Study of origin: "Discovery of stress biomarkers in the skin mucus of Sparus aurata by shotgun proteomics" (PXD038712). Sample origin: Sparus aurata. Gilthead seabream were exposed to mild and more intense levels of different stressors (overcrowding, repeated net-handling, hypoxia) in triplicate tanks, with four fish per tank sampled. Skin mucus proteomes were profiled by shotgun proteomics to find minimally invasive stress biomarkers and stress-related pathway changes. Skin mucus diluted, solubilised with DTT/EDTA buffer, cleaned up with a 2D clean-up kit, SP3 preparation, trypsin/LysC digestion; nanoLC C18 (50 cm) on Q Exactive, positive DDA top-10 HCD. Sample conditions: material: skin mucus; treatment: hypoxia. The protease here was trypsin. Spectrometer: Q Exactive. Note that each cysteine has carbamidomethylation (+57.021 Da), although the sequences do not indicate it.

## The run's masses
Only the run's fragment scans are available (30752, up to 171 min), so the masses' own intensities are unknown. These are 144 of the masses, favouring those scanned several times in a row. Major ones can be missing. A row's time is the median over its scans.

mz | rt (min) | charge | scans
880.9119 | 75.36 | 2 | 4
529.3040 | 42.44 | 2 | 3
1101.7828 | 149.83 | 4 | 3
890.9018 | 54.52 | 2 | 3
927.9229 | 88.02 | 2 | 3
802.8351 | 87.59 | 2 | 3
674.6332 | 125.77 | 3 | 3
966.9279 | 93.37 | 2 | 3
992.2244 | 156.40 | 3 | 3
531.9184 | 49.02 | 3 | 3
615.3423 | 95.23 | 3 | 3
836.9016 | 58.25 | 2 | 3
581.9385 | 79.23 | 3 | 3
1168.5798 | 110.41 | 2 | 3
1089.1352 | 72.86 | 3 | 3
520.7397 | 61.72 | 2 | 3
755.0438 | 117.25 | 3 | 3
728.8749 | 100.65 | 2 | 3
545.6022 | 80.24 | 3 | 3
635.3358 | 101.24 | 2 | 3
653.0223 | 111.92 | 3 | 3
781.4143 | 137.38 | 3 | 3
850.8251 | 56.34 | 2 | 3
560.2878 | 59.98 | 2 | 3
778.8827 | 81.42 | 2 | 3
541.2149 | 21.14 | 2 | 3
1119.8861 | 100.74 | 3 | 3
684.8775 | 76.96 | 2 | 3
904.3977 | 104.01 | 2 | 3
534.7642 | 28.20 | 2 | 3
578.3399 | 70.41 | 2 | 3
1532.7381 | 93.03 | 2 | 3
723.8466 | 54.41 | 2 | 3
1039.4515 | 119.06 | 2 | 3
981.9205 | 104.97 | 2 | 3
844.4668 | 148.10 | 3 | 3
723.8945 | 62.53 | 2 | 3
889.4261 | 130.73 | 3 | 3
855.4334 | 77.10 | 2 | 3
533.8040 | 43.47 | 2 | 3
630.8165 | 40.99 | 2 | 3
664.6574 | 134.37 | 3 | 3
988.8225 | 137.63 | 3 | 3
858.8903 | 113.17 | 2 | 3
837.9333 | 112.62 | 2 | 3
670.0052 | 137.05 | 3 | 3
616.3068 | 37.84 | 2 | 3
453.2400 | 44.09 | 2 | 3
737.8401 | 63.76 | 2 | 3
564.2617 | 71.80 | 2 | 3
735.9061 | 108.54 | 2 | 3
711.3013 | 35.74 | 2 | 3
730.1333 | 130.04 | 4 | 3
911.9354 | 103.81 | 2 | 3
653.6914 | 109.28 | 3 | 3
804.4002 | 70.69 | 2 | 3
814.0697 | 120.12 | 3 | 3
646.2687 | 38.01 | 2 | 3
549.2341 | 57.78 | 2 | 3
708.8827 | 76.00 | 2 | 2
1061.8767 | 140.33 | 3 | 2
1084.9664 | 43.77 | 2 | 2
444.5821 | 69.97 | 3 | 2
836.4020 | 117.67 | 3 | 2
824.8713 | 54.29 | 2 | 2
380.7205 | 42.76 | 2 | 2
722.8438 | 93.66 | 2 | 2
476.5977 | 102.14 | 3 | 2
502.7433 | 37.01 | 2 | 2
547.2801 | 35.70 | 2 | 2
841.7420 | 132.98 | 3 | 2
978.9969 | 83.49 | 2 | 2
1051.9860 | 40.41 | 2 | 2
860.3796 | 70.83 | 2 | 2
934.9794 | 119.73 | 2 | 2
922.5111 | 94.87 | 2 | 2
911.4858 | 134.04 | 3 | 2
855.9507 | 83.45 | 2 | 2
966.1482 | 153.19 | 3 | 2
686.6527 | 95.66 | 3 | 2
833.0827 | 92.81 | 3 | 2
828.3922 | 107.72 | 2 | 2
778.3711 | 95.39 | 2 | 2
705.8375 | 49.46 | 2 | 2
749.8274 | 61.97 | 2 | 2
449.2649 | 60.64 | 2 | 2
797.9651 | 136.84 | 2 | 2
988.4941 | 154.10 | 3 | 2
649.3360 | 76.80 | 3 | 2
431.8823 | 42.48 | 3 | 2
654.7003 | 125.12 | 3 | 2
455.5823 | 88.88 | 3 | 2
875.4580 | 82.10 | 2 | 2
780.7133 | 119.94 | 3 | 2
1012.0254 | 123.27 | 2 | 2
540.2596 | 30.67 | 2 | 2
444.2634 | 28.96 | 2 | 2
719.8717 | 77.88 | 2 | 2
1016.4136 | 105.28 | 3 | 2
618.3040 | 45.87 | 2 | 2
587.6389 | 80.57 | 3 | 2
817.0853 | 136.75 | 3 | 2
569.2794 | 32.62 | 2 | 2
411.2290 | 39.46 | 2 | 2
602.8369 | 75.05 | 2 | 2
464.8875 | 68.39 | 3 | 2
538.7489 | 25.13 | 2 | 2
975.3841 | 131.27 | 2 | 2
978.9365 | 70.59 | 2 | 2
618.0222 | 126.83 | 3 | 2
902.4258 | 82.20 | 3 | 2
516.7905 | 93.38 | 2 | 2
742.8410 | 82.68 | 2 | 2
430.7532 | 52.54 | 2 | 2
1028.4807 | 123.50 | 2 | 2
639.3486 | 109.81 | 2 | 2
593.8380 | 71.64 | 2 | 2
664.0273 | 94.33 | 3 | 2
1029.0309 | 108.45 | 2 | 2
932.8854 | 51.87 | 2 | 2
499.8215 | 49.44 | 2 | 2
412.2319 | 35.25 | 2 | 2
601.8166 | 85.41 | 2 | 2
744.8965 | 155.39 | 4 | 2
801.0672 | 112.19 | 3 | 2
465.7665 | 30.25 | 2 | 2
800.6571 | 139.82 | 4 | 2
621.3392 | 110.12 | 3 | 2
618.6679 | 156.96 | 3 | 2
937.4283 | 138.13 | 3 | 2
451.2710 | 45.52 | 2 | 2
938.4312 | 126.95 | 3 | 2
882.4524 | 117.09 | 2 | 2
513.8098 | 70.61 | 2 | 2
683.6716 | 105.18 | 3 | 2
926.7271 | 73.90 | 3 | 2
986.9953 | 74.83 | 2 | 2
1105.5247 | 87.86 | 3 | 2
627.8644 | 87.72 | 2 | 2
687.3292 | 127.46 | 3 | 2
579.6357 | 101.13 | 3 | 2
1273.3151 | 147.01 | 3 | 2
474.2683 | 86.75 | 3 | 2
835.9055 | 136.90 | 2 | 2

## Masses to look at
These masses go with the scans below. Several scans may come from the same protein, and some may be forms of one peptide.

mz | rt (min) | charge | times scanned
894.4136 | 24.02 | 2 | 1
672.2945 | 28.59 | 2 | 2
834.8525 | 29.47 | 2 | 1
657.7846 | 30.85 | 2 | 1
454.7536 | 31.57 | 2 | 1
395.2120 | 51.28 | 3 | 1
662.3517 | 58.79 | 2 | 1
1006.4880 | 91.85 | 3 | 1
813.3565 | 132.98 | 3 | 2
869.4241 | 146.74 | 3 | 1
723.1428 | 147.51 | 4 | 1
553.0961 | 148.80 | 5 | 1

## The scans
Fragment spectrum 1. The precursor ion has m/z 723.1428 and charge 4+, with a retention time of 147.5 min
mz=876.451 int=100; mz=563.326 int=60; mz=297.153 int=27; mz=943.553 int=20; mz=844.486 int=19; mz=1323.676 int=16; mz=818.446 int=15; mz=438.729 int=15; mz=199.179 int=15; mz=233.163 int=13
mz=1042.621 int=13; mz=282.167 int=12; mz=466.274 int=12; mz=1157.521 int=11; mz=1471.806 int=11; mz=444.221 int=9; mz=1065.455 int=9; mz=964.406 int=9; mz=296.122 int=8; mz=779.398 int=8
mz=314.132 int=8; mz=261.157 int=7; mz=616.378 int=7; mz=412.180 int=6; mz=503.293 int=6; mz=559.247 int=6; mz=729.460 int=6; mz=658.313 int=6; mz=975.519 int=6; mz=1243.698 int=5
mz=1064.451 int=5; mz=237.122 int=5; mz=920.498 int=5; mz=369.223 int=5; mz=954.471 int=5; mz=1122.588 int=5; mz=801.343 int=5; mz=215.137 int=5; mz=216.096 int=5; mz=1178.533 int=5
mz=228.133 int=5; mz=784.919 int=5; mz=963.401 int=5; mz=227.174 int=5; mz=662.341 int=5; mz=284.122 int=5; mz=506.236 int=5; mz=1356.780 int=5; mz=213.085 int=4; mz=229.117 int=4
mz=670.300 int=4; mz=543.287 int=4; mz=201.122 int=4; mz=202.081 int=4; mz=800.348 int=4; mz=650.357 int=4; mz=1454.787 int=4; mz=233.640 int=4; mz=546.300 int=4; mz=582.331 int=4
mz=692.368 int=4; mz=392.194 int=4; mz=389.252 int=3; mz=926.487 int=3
What each peak is:
369.22  y(3)+ +PPR
466.27  y(4)+ +P
233.64  y(4)++
563.33  y(5)+ +P
282.17  y(5)++
692.37  y(6)+ +E
779.40  y(7)+ +S
876.45  y(8)+ +P
438.73  y(8)++
975.52  y(9)+ +V
1122.59  y(10)+ +F
389.25  b(3)+ +KFI
503.29  b(5)+ +GG
616.38  b(6)+ +I
729.46  b(7)+ +I
844.49  b(8)+ +D
943.55  b(9)+ +V
1042.62  b(10)+ +V
1243.70  b(12)+ +SN
1356.78  b(13)+ +I
1471.81  b(14)+ +D
546.30  y(5)-NH3+
1454.79  b(14)-NH3+
199.18  int(II-CO)
201.12  int(ID-CO)
202.08  int(SN)
213.09  int(DP)
227.17  int(II)
228.13  int(NI)
229.12  int(ID)
233.16  int(FI-CO)
261.16  int(FI)
284.12  int(DPA)
296.12  int(PSE-H2O)
297.15  int(PAQ)
314.13  int(PSE)
412.18  int(DPAQ)
444.22  int(PAQF)
543.29  int(PAQFV)
Shortlist:
#1 KFIGGIIDVVSNIDPAQFVPSEPPPPR (0.99)
Source protein: Calpain small 1a (capns1a, U5YQT2)

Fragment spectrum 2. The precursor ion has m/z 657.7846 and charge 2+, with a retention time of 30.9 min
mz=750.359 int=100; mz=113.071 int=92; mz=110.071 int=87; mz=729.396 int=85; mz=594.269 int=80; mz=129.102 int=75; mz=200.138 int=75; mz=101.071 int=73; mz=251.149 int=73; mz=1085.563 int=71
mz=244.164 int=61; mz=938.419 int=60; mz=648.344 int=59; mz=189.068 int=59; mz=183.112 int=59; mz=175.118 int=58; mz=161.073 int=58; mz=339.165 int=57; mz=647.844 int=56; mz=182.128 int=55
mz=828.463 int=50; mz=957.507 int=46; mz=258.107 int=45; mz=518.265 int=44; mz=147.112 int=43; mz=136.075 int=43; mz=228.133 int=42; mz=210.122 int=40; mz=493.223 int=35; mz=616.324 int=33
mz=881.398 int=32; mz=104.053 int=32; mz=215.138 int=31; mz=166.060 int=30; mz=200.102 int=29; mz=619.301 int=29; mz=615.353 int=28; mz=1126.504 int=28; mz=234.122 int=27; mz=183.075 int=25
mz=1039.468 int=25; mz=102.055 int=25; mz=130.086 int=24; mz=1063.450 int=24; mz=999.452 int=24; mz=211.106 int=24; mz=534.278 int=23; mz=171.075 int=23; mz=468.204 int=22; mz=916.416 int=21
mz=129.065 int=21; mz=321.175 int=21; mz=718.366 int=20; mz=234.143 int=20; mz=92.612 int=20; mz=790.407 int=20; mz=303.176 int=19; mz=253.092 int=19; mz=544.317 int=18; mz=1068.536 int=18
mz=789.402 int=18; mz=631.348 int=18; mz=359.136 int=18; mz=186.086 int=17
What each peak is:
147.11  y(1)+ +K
234.14  y(2)+ +S
321.18  y(3)+ +S
493.22  y(5)+ +GD
594.27  y(6)+ +T
750.36  y(8)+ +GV
881.40  y(9)+ +M
938.42  y(10)+ +G
1039.47  y(11)+ +T
1126.50  y(12)+ +S
189.07  b(2)+ +GM
129.10  y(1)-H2O+
130.09  y(1)-NH3+
359.14  b(4)-H2O+
161.07  a(2)+
104.05  M immonium
Shortlist:
#1 GMSTGMGVTGDSSK (0.99)
Source protein: Family with sequence similarity 83 member Hb (fam83hb, A0A671UF93)
Probable co-eluting peptide: QVQEVNAQLQR [z=2] - y(1)+ 175.12, b(2)+ 228.13, y(2)+ 303.18, y(4)+ 544.32, y(5)+ 615.35, y(6)+ 729.40, y(7)+ 828.46, y(8)+ 957.51, y(9)+ 1085.56

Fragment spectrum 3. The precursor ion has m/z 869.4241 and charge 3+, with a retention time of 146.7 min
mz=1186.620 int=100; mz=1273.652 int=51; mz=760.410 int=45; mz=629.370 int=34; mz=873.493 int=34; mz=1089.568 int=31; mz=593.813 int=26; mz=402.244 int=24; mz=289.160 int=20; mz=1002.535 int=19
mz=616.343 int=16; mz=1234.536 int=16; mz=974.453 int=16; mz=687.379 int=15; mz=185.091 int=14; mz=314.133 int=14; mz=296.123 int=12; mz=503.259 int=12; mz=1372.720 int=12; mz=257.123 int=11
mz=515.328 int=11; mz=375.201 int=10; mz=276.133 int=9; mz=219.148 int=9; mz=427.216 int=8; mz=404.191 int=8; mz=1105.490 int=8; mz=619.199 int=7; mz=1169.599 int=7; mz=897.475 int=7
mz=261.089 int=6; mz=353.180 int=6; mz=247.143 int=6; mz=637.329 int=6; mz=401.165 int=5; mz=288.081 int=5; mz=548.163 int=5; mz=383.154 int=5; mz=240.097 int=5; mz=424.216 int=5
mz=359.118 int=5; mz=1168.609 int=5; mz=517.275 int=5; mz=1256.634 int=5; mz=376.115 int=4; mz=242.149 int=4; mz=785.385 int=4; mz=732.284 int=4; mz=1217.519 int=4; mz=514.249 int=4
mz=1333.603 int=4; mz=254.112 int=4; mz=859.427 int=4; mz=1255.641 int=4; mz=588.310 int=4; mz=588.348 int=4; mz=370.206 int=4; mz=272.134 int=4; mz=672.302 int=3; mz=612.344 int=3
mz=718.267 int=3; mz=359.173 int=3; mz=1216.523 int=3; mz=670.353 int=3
What each peak is:
289.16  y(2)+ +NR
402.24  y(3)+ +L
515.33  y(4)+ +I
629.37  y(5)+ +N
760.41  y(6)+ +M
873.49  y(7)+ +L
1002.54  y(8)+ +E
1089.57  y(9)+ +S
1186.62  y(10)+ +P
593.81  y(10)++
1273.65  y(11)+ +S
637.33  y(11)++
1372.72  y(12)+ +V
247.14  b(2)+ +VF
375.20  b(3)+ +Q
503.26  b(4)+ +Q
616.34  b(5)+ +L
687.38  b(6)+ +A
859.43  b(8)+ +GD
974.45  b(9)+ +D
1105.49  b(10)+ +M
1234.54  b(11)+ +E
1333.60  b(12)+ +V
272.13  y(2)-NH3+
612.34  y(5)-NH3+
1168.61  y(10)-H2O+
1169.60  y(10)-NH3+
1255.64  y(11)-H2O+
1256.63  y(11)-NH3+
670.35  b(6)-NH3+
1216.52  b(11)-H2O+
1217.52  b(11)-NH3+
219.15  a(2)+
588.35  a(5)+
185.09  int(SP)
242.15  int(QL)
257.12  int(QQ)
261.09  int(ME)
276.13  int(FQ)
288.08  int(GDD)
296.12  int(PSE-H2O)
314.13  int(PSE)
359.12  int(AGDD)
359.17  int(LMN)
370.21  int(QQL)
376.12  int(DME)
401.17  int(SPSE)
404.19  int(FQQ)
427.22  int(PSEL)
517.28  int(FQQL)
672.30  int(PSELMN)
Shortlist:
#1 VFQQLAGDDMEVSPSELMNILNR (0.99)
Source protein: Calpain small 1a (capns1a, U5YQT2)

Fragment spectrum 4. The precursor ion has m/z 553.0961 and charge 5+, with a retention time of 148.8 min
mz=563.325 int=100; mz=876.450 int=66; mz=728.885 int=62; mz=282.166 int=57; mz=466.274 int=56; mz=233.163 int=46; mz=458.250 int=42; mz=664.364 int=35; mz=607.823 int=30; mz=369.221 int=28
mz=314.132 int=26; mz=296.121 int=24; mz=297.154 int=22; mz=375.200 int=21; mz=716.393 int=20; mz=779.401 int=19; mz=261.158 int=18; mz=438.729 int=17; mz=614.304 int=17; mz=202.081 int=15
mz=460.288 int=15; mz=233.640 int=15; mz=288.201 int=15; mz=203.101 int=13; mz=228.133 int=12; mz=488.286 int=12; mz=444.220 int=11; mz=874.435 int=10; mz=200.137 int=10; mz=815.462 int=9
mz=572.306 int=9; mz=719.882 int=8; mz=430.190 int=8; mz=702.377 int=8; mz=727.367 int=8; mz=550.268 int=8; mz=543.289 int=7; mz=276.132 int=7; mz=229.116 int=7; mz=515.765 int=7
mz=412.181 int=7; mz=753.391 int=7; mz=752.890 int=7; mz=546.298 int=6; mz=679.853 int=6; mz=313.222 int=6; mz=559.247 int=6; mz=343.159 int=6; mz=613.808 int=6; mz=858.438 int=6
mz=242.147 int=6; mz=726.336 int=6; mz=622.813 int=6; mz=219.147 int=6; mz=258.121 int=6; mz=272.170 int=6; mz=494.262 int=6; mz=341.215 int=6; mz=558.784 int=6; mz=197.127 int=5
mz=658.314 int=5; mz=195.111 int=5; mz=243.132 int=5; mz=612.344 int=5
Against scan 1, the neutral mass is about 128.10 Da lighter. Shared peaks include scan 1's y(3)+, y(4)+, y(4)++, y(5)+, y(5)++, y(7)+, y(8)+ and y(8)++. Moved by the same mass: that scan's b(3)+ to 261.16 (b(2)+ here), b(5)+ to 375.20 (b(4)+ here), b(6)+ to 488.29 (b(5)+ here), b(8)+ to 716.39 (b(7)+ here), b(9)+ to 815.46 (b(8)+ here).
What each peak is:
272.17  y(2)+ +PR
369.22  y(3)+ +P
466.27  y(4)+ +P
233.64  y(4)++
563.33  y(5)+ +P
282.17  y(5)++
779.40  y(7)+ +SE
876.45  y(8)+ +P
438.73  y(8)++
261.16  b(2)+ +FI
375.20  b(4)+ +GG
488.29  b(5)+ +I
716.39  b(7)+ +ID
815.46  b(8)+ +V
546.30  y(5)-NH3+
858.44  y(8)-H2O+
233.16  a(2)+
460.29  a(5)+
195.11  int(PP)
197.13  int(VP)
200.14  int(NI-CO)
202.08  int(SN)
228.13  int(NI)
229.12  int(ID)
276.13  int(QF)
296.12  int(PSE-H2O)
297.15  int(PAQ)
314.13  int(PSE)
341.22  int(IGGI)
343.16  int(NID)
412.18  int(DPAQ)
430.19  int(SNID)
444.22  int(PAQF)
543.29  int(PAQFV)
Shortlist:
#1 FIGGIIDVVSNIDPAQFVPSEPPPPR (0.90)
Source protein: Calpain small 1a (capns1a, U5YQT2)

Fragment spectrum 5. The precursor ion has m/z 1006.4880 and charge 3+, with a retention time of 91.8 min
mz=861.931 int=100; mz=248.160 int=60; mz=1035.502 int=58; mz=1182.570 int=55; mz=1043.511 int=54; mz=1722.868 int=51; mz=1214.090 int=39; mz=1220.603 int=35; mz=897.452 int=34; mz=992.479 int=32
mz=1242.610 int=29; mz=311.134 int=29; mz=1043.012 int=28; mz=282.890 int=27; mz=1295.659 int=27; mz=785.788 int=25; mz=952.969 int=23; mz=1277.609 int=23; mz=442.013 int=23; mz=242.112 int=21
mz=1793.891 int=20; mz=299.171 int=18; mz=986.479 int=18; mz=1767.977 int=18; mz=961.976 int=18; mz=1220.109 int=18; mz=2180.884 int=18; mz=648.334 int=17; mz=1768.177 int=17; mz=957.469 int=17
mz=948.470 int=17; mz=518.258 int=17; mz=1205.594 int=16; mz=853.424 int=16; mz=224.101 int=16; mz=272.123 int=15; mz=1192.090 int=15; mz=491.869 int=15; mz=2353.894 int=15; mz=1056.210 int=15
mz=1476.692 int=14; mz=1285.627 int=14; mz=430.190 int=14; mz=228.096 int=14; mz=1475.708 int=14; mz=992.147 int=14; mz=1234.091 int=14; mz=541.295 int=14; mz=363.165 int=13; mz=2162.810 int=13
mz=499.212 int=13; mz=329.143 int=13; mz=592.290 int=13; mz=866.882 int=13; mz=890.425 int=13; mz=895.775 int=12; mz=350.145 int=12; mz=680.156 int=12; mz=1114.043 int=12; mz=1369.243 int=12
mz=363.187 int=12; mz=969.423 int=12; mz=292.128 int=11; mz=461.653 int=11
What each peak is:
248.16  y(2)+ +TK
363.19  y(3)+ +D
948.47  y(8)+
1035.50  y(9)+ +S
518.26  y(9)++
1182.57  y(10)+ +F
1295.66  y(11)+ +L
648.33  y(11)++
1722.87  y(16)+
861.93  y(16)++
1793.89  y(17)+ +A
897.45  y(17)++
1043.01  y(19)++ +YQ
1285.63  y(24)++
853.42  y(16)-NH3++
952.97  y(18)-NH3++
272.12  b(3)-H2O+
329.14  b(4)-H2O+
430.19  b(5)-H2O+
224.10  int(SGP-H2O)
242.11  int(SGP)
292.13  int(YQ)
363.17  int(YQA)
541.30  int(PGSSVL)
1043.51  y(19)++ M+1
Shortlist:
#1 TSTGTSGPSR(cit)YQAPGSSVLFSSNLRDDTK (0.90)
Source protein: Family with sequence similarity 83 member Hb (fam83hb, A0A671UF93)

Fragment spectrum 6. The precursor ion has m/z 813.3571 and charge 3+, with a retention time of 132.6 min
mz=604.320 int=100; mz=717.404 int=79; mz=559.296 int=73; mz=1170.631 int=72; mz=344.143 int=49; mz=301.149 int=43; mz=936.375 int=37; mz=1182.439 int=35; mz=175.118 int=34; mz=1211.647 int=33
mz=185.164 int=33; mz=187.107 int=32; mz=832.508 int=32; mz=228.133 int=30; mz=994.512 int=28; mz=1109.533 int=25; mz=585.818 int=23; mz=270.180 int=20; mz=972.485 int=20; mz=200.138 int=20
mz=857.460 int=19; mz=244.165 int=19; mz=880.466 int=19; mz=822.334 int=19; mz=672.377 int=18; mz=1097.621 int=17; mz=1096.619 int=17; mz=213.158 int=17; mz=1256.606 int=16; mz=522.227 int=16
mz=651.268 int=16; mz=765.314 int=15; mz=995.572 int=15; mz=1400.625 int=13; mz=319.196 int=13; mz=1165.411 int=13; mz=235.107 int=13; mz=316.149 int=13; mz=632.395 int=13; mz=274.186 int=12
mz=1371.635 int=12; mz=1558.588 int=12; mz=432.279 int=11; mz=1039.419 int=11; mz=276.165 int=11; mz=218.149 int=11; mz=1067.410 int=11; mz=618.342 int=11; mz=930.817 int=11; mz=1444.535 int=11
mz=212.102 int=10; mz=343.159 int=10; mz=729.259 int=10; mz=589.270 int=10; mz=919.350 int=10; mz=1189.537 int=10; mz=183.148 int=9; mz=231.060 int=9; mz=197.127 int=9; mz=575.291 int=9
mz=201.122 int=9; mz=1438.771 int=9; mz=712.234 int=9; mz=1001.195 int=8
What each peak is:
175.12  y(1)+ +R
274.19  y(2)+ +V
604.32  y(5)+ +GCL
717.40  y(6)+ +I
880.47  y(7)+ +Y
994.51  y(8)+ +N
1109.53  y(9)+ +D
1256.61  y(10)+ +F
1371.64  y(11)+ +D
522.23  b(4)+
651.27  b(5)+ +E
765.31  b(6)+ +N
822.33  b(7)+ +G
936.38  b(8)+ +N
1067.41  b(9)+ +M
1182.44  b(10)+ +D
1444.54  b(12)+ +FD
1558.59  b(13)+ +N
919.35  b(8)-NH3+
1165.41  b(10)-NH3+
1039.42  a(9)+
Shortlist:
#1 RYSDENGNMDFDNYIGCLVR (0.99)
Source protein: Calpain small 1a (capns1a, U5YQT2)

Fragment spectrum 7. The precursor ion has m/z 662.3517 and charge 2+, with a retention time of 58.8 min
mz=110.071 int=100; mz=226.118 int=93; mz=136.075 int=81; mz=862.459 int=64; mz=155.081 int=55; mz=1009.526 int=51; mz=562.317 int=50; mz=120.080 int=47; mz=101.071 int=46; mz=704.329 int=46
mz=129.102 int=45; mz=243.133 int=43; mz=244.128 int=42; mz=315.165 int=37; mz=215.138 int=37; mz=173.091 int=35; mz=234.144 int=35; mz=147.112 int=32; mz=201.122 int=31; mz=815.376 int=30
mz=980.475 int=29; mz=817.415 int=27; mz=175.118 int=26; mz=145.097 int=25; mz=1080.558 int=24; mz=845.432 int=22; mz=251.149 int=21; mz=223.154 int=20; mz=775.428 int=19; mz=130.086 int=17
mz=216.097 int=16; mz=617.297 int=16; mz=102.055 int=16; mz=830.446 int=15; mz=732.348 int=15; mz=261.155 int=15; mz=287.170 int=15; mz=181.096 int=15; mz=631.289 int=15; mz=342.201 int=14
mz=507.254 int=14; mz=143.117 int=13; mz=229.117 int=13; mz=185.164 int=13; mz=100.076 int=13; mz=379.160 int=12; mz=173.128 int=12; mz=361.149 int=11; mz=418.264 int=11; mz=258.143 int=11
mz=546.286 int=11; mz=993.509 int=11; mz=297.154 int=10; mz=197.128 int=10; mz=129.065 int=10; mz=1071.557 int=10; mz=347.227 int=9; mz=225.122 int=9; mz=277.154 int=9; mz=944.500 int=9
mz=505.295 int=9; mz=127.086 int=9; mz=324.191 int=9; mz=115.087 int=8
What each peak is:
147.11  y(1)+ +K
234.14  y(2)+ +S
347.23  y(3)+ +I
418.26  y(4)+ +A
505.30  y(5)+ +S
562.32  y(6)+ +G
775.43  y(8)+ +NV
862.46  y(9)+ +S
1009.53  y(10)+ +F
1080.56  y(11)+ +A
173.09  b(2)+ +AT
244.13  b(3)+ +A
315.17  b(4)+ +A
129.10  y(1)-H2O+
130.09  y(1)-NH3+
845.43  y(9)-NH3+
155.08  b(2)-H2O+
226.12  b(3)-H2O+
297.15  b(4)-H2O+
145.10  a(2)+
287.17  a(4)+
173.13  int(IS-CO)
201.12  int(IS)
216.10  int(GSA)
120.08  F immonium
Shortlist:
#1 ATAAFSNVGSAISK (0.99)
Source protein: Tumor protein D52 (tpd52, A0A671U4S1)

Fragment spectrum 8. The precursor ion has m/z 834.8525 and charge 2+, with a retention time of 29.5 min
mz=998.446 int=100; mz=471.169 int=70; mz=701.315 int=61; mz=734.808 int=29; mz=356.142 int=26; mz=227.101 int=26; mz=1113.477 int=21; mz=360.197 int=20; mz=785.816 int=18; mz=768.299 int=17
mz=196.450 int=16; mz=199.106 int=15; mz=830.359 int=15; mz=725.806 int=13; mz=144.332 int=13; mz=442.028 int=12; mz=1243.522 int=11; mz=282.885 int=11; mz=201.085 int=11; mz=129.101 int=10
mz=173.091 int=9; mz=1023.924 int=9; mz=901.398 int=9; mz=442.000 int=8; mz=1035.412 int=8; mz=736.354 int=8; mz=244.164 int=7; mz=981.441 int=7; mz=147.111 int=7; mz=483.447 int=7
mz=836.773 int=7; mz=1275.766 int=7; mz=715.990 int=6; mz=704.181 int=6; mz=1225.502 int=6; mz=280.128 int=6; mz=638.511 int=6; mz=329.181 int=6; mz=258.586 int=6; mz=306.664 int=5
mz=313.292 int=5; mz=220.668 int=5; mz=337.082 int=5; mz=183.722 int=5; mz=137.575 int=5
What each peak is:
360.20  y(4)+
701.32  y(7)+ +PED
830.36  y(8)+ +E
901.40  y(9)+ +A
998.45  y(10)+ +P
1113.48  y(11)+ +D
734.81  y(14)++ +PEE
201.09  b(2)+ +EA
768.30  b(7)+
725.81  y(14)-H2O++
280.13  b(3)-H2O+
173.09  a(2)+
199.11  int(PE-CO)
227.10  int(PE)
356.14  int(PEE)
471.17  int(PEED)
Shortlist:
#1 EAPEEDPAEPEDAGGR (0.90)
Source protein: Si:ch73-173p19.1 (si:ch73-173p19.1, A0A671YFL1)

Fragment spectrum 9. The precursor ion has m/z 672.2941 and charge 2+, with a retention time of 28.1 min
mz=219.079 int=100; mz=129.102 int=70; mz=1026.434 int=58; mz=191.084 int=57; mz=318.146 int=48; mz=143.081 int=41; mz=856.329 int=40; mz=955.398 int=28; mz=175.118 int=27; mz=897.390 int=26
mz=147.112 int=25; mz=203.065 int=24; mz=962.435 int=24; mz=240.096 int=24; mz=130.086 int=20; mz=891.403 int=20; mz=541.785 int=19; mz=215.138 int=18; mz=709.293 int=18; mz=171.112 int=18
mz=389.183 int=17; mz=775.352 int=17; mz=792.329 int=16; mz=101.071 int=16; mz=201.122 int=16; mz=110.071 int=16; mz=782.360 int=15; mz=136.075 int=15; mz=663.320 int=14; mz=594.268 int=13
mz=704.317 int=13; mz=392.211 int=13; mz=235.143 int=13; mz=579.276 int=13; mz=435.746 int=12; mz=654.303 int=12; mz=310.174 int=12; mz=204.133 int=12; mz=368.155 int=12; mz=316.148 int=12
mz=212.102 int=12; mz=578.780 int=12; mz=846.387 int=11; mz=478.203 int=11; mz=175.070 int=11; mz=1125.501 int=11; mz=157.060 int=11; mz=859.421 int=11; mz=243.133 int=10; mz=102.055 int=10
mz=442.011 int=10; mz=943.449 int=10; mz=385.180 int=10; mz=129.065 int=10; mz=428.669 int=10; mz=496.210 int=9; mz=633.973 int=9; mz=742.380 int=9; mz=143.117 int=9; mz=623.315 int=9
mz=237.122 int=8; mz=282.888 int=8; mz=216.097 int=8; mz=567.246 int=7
What each peak is:
147.11  y(1)+ +K
204.13  y(2)+ +G
392.21  y(4)+ +ST
594.27  y(6)+ +SD
709.29  y(7)+ +D
856.33  y(8)+ +M(ox)
428.67  y(8)++
955.40  y(9)+ +V
478.20  y(9)++
1026.43  y(10)+ +A
1125.50  y(11)+ +V
219.08  b(2)+ +SM
318.15  b(3)+ +V
389.18  b(4)+ +A
129.10  y(1)-H2O+
130.09  y(1)-NH3+
792.33  y(8)-CH4SO+
891.40  y(9)-CH4SO+
962.44  y(10)-CH4SO+
191.08  a(2)+
Shortlist:
#1 SMVAVM(ox)DSDSTGK (0.99)
Source protein: Calpain small 1a (capns1a, U5YQT2)

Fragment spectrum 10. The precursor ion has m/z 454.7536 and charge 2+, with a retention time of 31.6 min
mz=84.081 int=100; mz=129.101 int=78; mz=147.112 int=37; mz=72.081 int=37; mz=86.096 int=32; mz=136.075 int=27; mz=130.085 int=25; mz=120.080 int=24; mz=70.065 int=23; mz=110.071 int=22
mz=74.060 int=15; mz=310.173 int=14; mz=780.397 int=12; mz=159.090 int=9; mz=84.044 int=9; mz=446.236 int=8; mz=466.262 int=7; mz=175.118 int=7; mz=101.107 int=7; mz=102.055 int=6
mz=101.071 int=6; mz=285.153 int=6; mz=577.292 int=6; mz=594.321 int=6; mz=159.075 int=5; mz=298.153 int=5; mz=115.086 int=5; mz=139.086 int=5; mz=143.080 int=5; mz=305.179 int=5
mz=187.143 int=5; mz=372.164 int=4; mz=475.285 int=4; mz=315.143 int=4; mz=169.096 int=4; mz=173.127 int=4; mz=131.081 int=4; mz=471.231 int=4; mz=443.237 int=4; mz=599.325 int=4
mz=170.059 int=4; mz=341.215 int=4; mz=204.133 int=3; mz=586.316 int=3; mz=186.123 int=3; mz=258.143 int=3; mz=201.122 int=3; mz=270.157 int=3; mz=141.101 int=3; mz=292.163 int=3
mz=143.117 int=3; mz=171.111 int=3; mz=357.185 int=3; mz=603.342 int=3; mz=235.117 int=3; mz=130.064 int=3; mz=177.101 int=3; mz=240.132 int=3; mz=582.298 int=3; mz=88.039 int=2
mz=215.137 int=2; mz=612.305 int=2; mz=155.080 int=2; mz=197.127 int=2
What each peak is:
147.11  y(1)+ +K
310.17  y(2)+ +Y
466.26  y(4)+ +GV
594.32  y(5)+ +Q
780.40  y(6)+ +W
443.24  b(3)+ +KWQ
599.33  b(5)+ +GV
129.10  y(1)-H2O+
130.09  y(1)-NH3+
292.16  y(2)-H2O+
577.29  y(5)-NH3+
298.15  b(2)-NH3+
582.30  b(5)-NH3+
101.11  a(1)+
446.24  prec-NH3++
285.15  int(QGV)
372.16  int(WQG)
471.23  int(WQGV)
72.08  V immonium
84.04  Q-NH3 immonium
84.08  K-NH3 immonium
101.07  Q immonium
136.08  Y immonium
159.09  W immonium
Shortlist:
#1 KWQGVYK (0.99)
Source protein: Calpain small 1a (capns1a, U5YQT2)

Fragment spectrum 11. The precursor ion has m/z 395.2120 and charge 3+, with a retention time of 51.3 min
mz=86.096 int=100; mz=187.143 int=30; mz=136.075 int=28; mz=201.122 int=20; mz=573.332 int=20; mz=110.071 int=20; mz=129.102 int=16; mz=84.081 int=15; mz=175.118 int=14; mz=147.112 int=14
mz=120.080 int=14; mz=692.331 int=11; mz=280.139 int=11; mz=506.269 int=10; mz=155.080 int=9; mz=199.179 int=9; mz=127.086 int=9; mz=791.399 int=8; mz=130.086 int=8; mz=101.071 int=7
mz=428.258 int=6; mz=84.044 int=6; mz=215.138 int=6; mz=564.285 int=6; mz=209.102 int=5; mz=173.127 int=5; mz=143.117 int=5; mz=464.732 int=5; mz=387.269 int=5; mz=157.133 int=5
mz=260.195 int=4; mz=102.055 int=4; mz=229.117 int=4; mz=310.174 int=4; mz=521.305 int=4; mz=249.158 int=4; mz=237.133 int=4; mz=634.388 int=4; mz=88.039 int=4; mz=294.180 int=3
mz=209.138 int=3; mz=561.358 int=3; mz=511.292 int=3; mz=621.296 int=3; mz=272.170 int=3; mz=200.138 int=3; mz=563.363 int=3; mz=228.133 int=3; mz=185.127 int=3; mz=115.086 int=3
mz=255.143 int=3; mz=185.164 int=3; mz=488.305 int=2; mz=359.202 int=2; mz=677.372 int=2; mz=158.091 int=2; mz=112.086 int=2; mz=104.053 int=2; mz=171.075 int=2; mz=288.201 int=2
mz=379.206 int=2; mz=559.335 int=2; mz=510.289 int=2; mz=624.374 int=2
What each peak is:
175.12  y(1)+ +R
272.17  y(2)+ +P
359.20  y(3)+ +S
506.27  y(4)+ +F
621.30  y(5)+ +D
692.33  y(6)+ +A
791.40  y(7)+ +V
464.73  y(8)++ +H
185.13  b(2)+ +IA
158.09  y(1)-NH3+
255.14  y(2)-NH3+
157.13  a(2)+
280.14  int(AAH)
379.21  int(AAHV)
86.10  L/I immonium
88.04  D immonium
110.07  H immonium
112.09  R-NH3 immonium
120.08  F immonium
Shortlist:
#1 IAAHVADFSPR (0.99)
Source protein: DnaJ heat shock protein family (Hsp40) member C13 (DNAJC13, A0A671XL00)

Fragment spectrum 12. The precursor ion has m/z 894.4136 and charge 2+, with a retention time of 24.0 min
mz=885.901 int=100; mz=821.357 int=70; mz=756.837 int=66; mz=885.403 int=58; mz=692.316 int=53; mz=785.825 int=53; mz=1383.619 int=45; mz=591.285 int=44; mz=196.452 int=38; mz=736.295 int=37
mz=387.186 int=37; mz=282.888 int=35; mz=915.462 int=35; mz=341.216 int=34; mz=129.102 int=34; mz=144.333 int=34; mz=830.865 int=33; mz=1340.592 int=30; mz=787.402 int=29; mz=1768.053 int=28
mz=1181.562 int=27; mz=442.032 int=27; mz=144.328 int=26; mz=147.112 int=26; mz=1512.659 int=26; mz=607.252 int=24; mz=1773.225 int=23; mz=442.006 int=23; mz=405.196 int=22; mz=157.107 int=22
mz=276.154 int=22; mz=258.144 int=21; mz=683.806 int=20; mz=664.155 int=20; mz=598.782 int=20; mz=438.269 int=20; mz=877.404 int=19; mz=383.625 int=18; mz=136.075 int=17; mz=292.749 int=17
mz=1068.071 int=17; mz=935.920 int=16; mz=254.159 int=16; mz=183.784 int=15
What each peak is:
147.11  y(1)+ +K
276.15  y(2)+ +E
405.20  y(3)+ +E
607.25  y(5)+ +SD
736.30  y(6)+ +E
254.16  b(2)+ +RP
787.40  b(7)+
915.46  b(8)+ +Q
1181.56  b(10)+ +HE
591.29  b(10)++
1383.62  b(12)+ +SD
692.32  b(12)++
1512.66  b(13)+ +E
756.84  b(13)++
821.36  b(14)++ +E
129.10  y(1)-H2O+
258.14  y(2)-H2O+
387.19  y(3)-H2O+
683.81  b(12)-NH3++
885.40  prec-H2O++
885.90  prec-NH3++
136.08  Y immonium
Shortlist:
#1 RPAVYAEQHESDEEK (0.99)
Source protein: Calpain small 1a (capns1a, U5YQT2)

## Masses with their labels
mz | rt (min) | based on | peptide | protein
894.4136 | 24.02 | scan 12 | RPAVYAEQHESDEEK | capns1a
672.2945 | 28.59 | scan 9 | SMVAVM(ox)DSDSTGK | capns1a
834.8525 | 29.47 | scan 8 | EAPEEDPAEPEDAGGR | si:ch73-173p19.1
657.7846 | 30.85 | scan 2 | GMSTGMGVTGDSSK | fam83hb
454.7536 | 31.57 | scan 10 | KWQGVYK | capns1a
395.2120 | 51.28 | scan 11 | IAAHVADFSPR | DNAJC13
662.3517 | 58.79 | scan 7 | ATAAFSNVGSAISK | tpd52
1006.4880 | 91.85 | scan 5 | TSTGTSGPSR(cit)YQAPGSSVLFSSNLRDDTK | fam83hb
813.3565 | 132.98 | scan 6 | RYSDENGNMDFDNYIGCLVR | capns1a
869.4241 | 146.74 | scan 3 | VFQQLAGDDMEVSPSELMNILNR | capns1a
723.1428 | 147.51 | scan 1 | KFIGGIIDVVSNIDPAQFVPSEPPPPR | capns1a
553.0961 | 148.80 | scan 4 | FIGGIIDVVSNIDPAQFVPSEPPPPR | capns1a

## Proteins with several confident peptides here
- Scans 1, 3, 4, 6, 9, 10 and 12: 7 peptides of Calpain small 1a (capns1a, U5YQT2). These scans cover residues 6-47, 52-74, 94-106, 121-127 and 164-183 of its 216 residues.
- Scans 2 and 5: 2 peptides of Family with sequence similarity 83 member Hb (fam83hb, A0A671UF93). These scans cover residues 1056-1069 and 1092-1120 of its 1202 residues.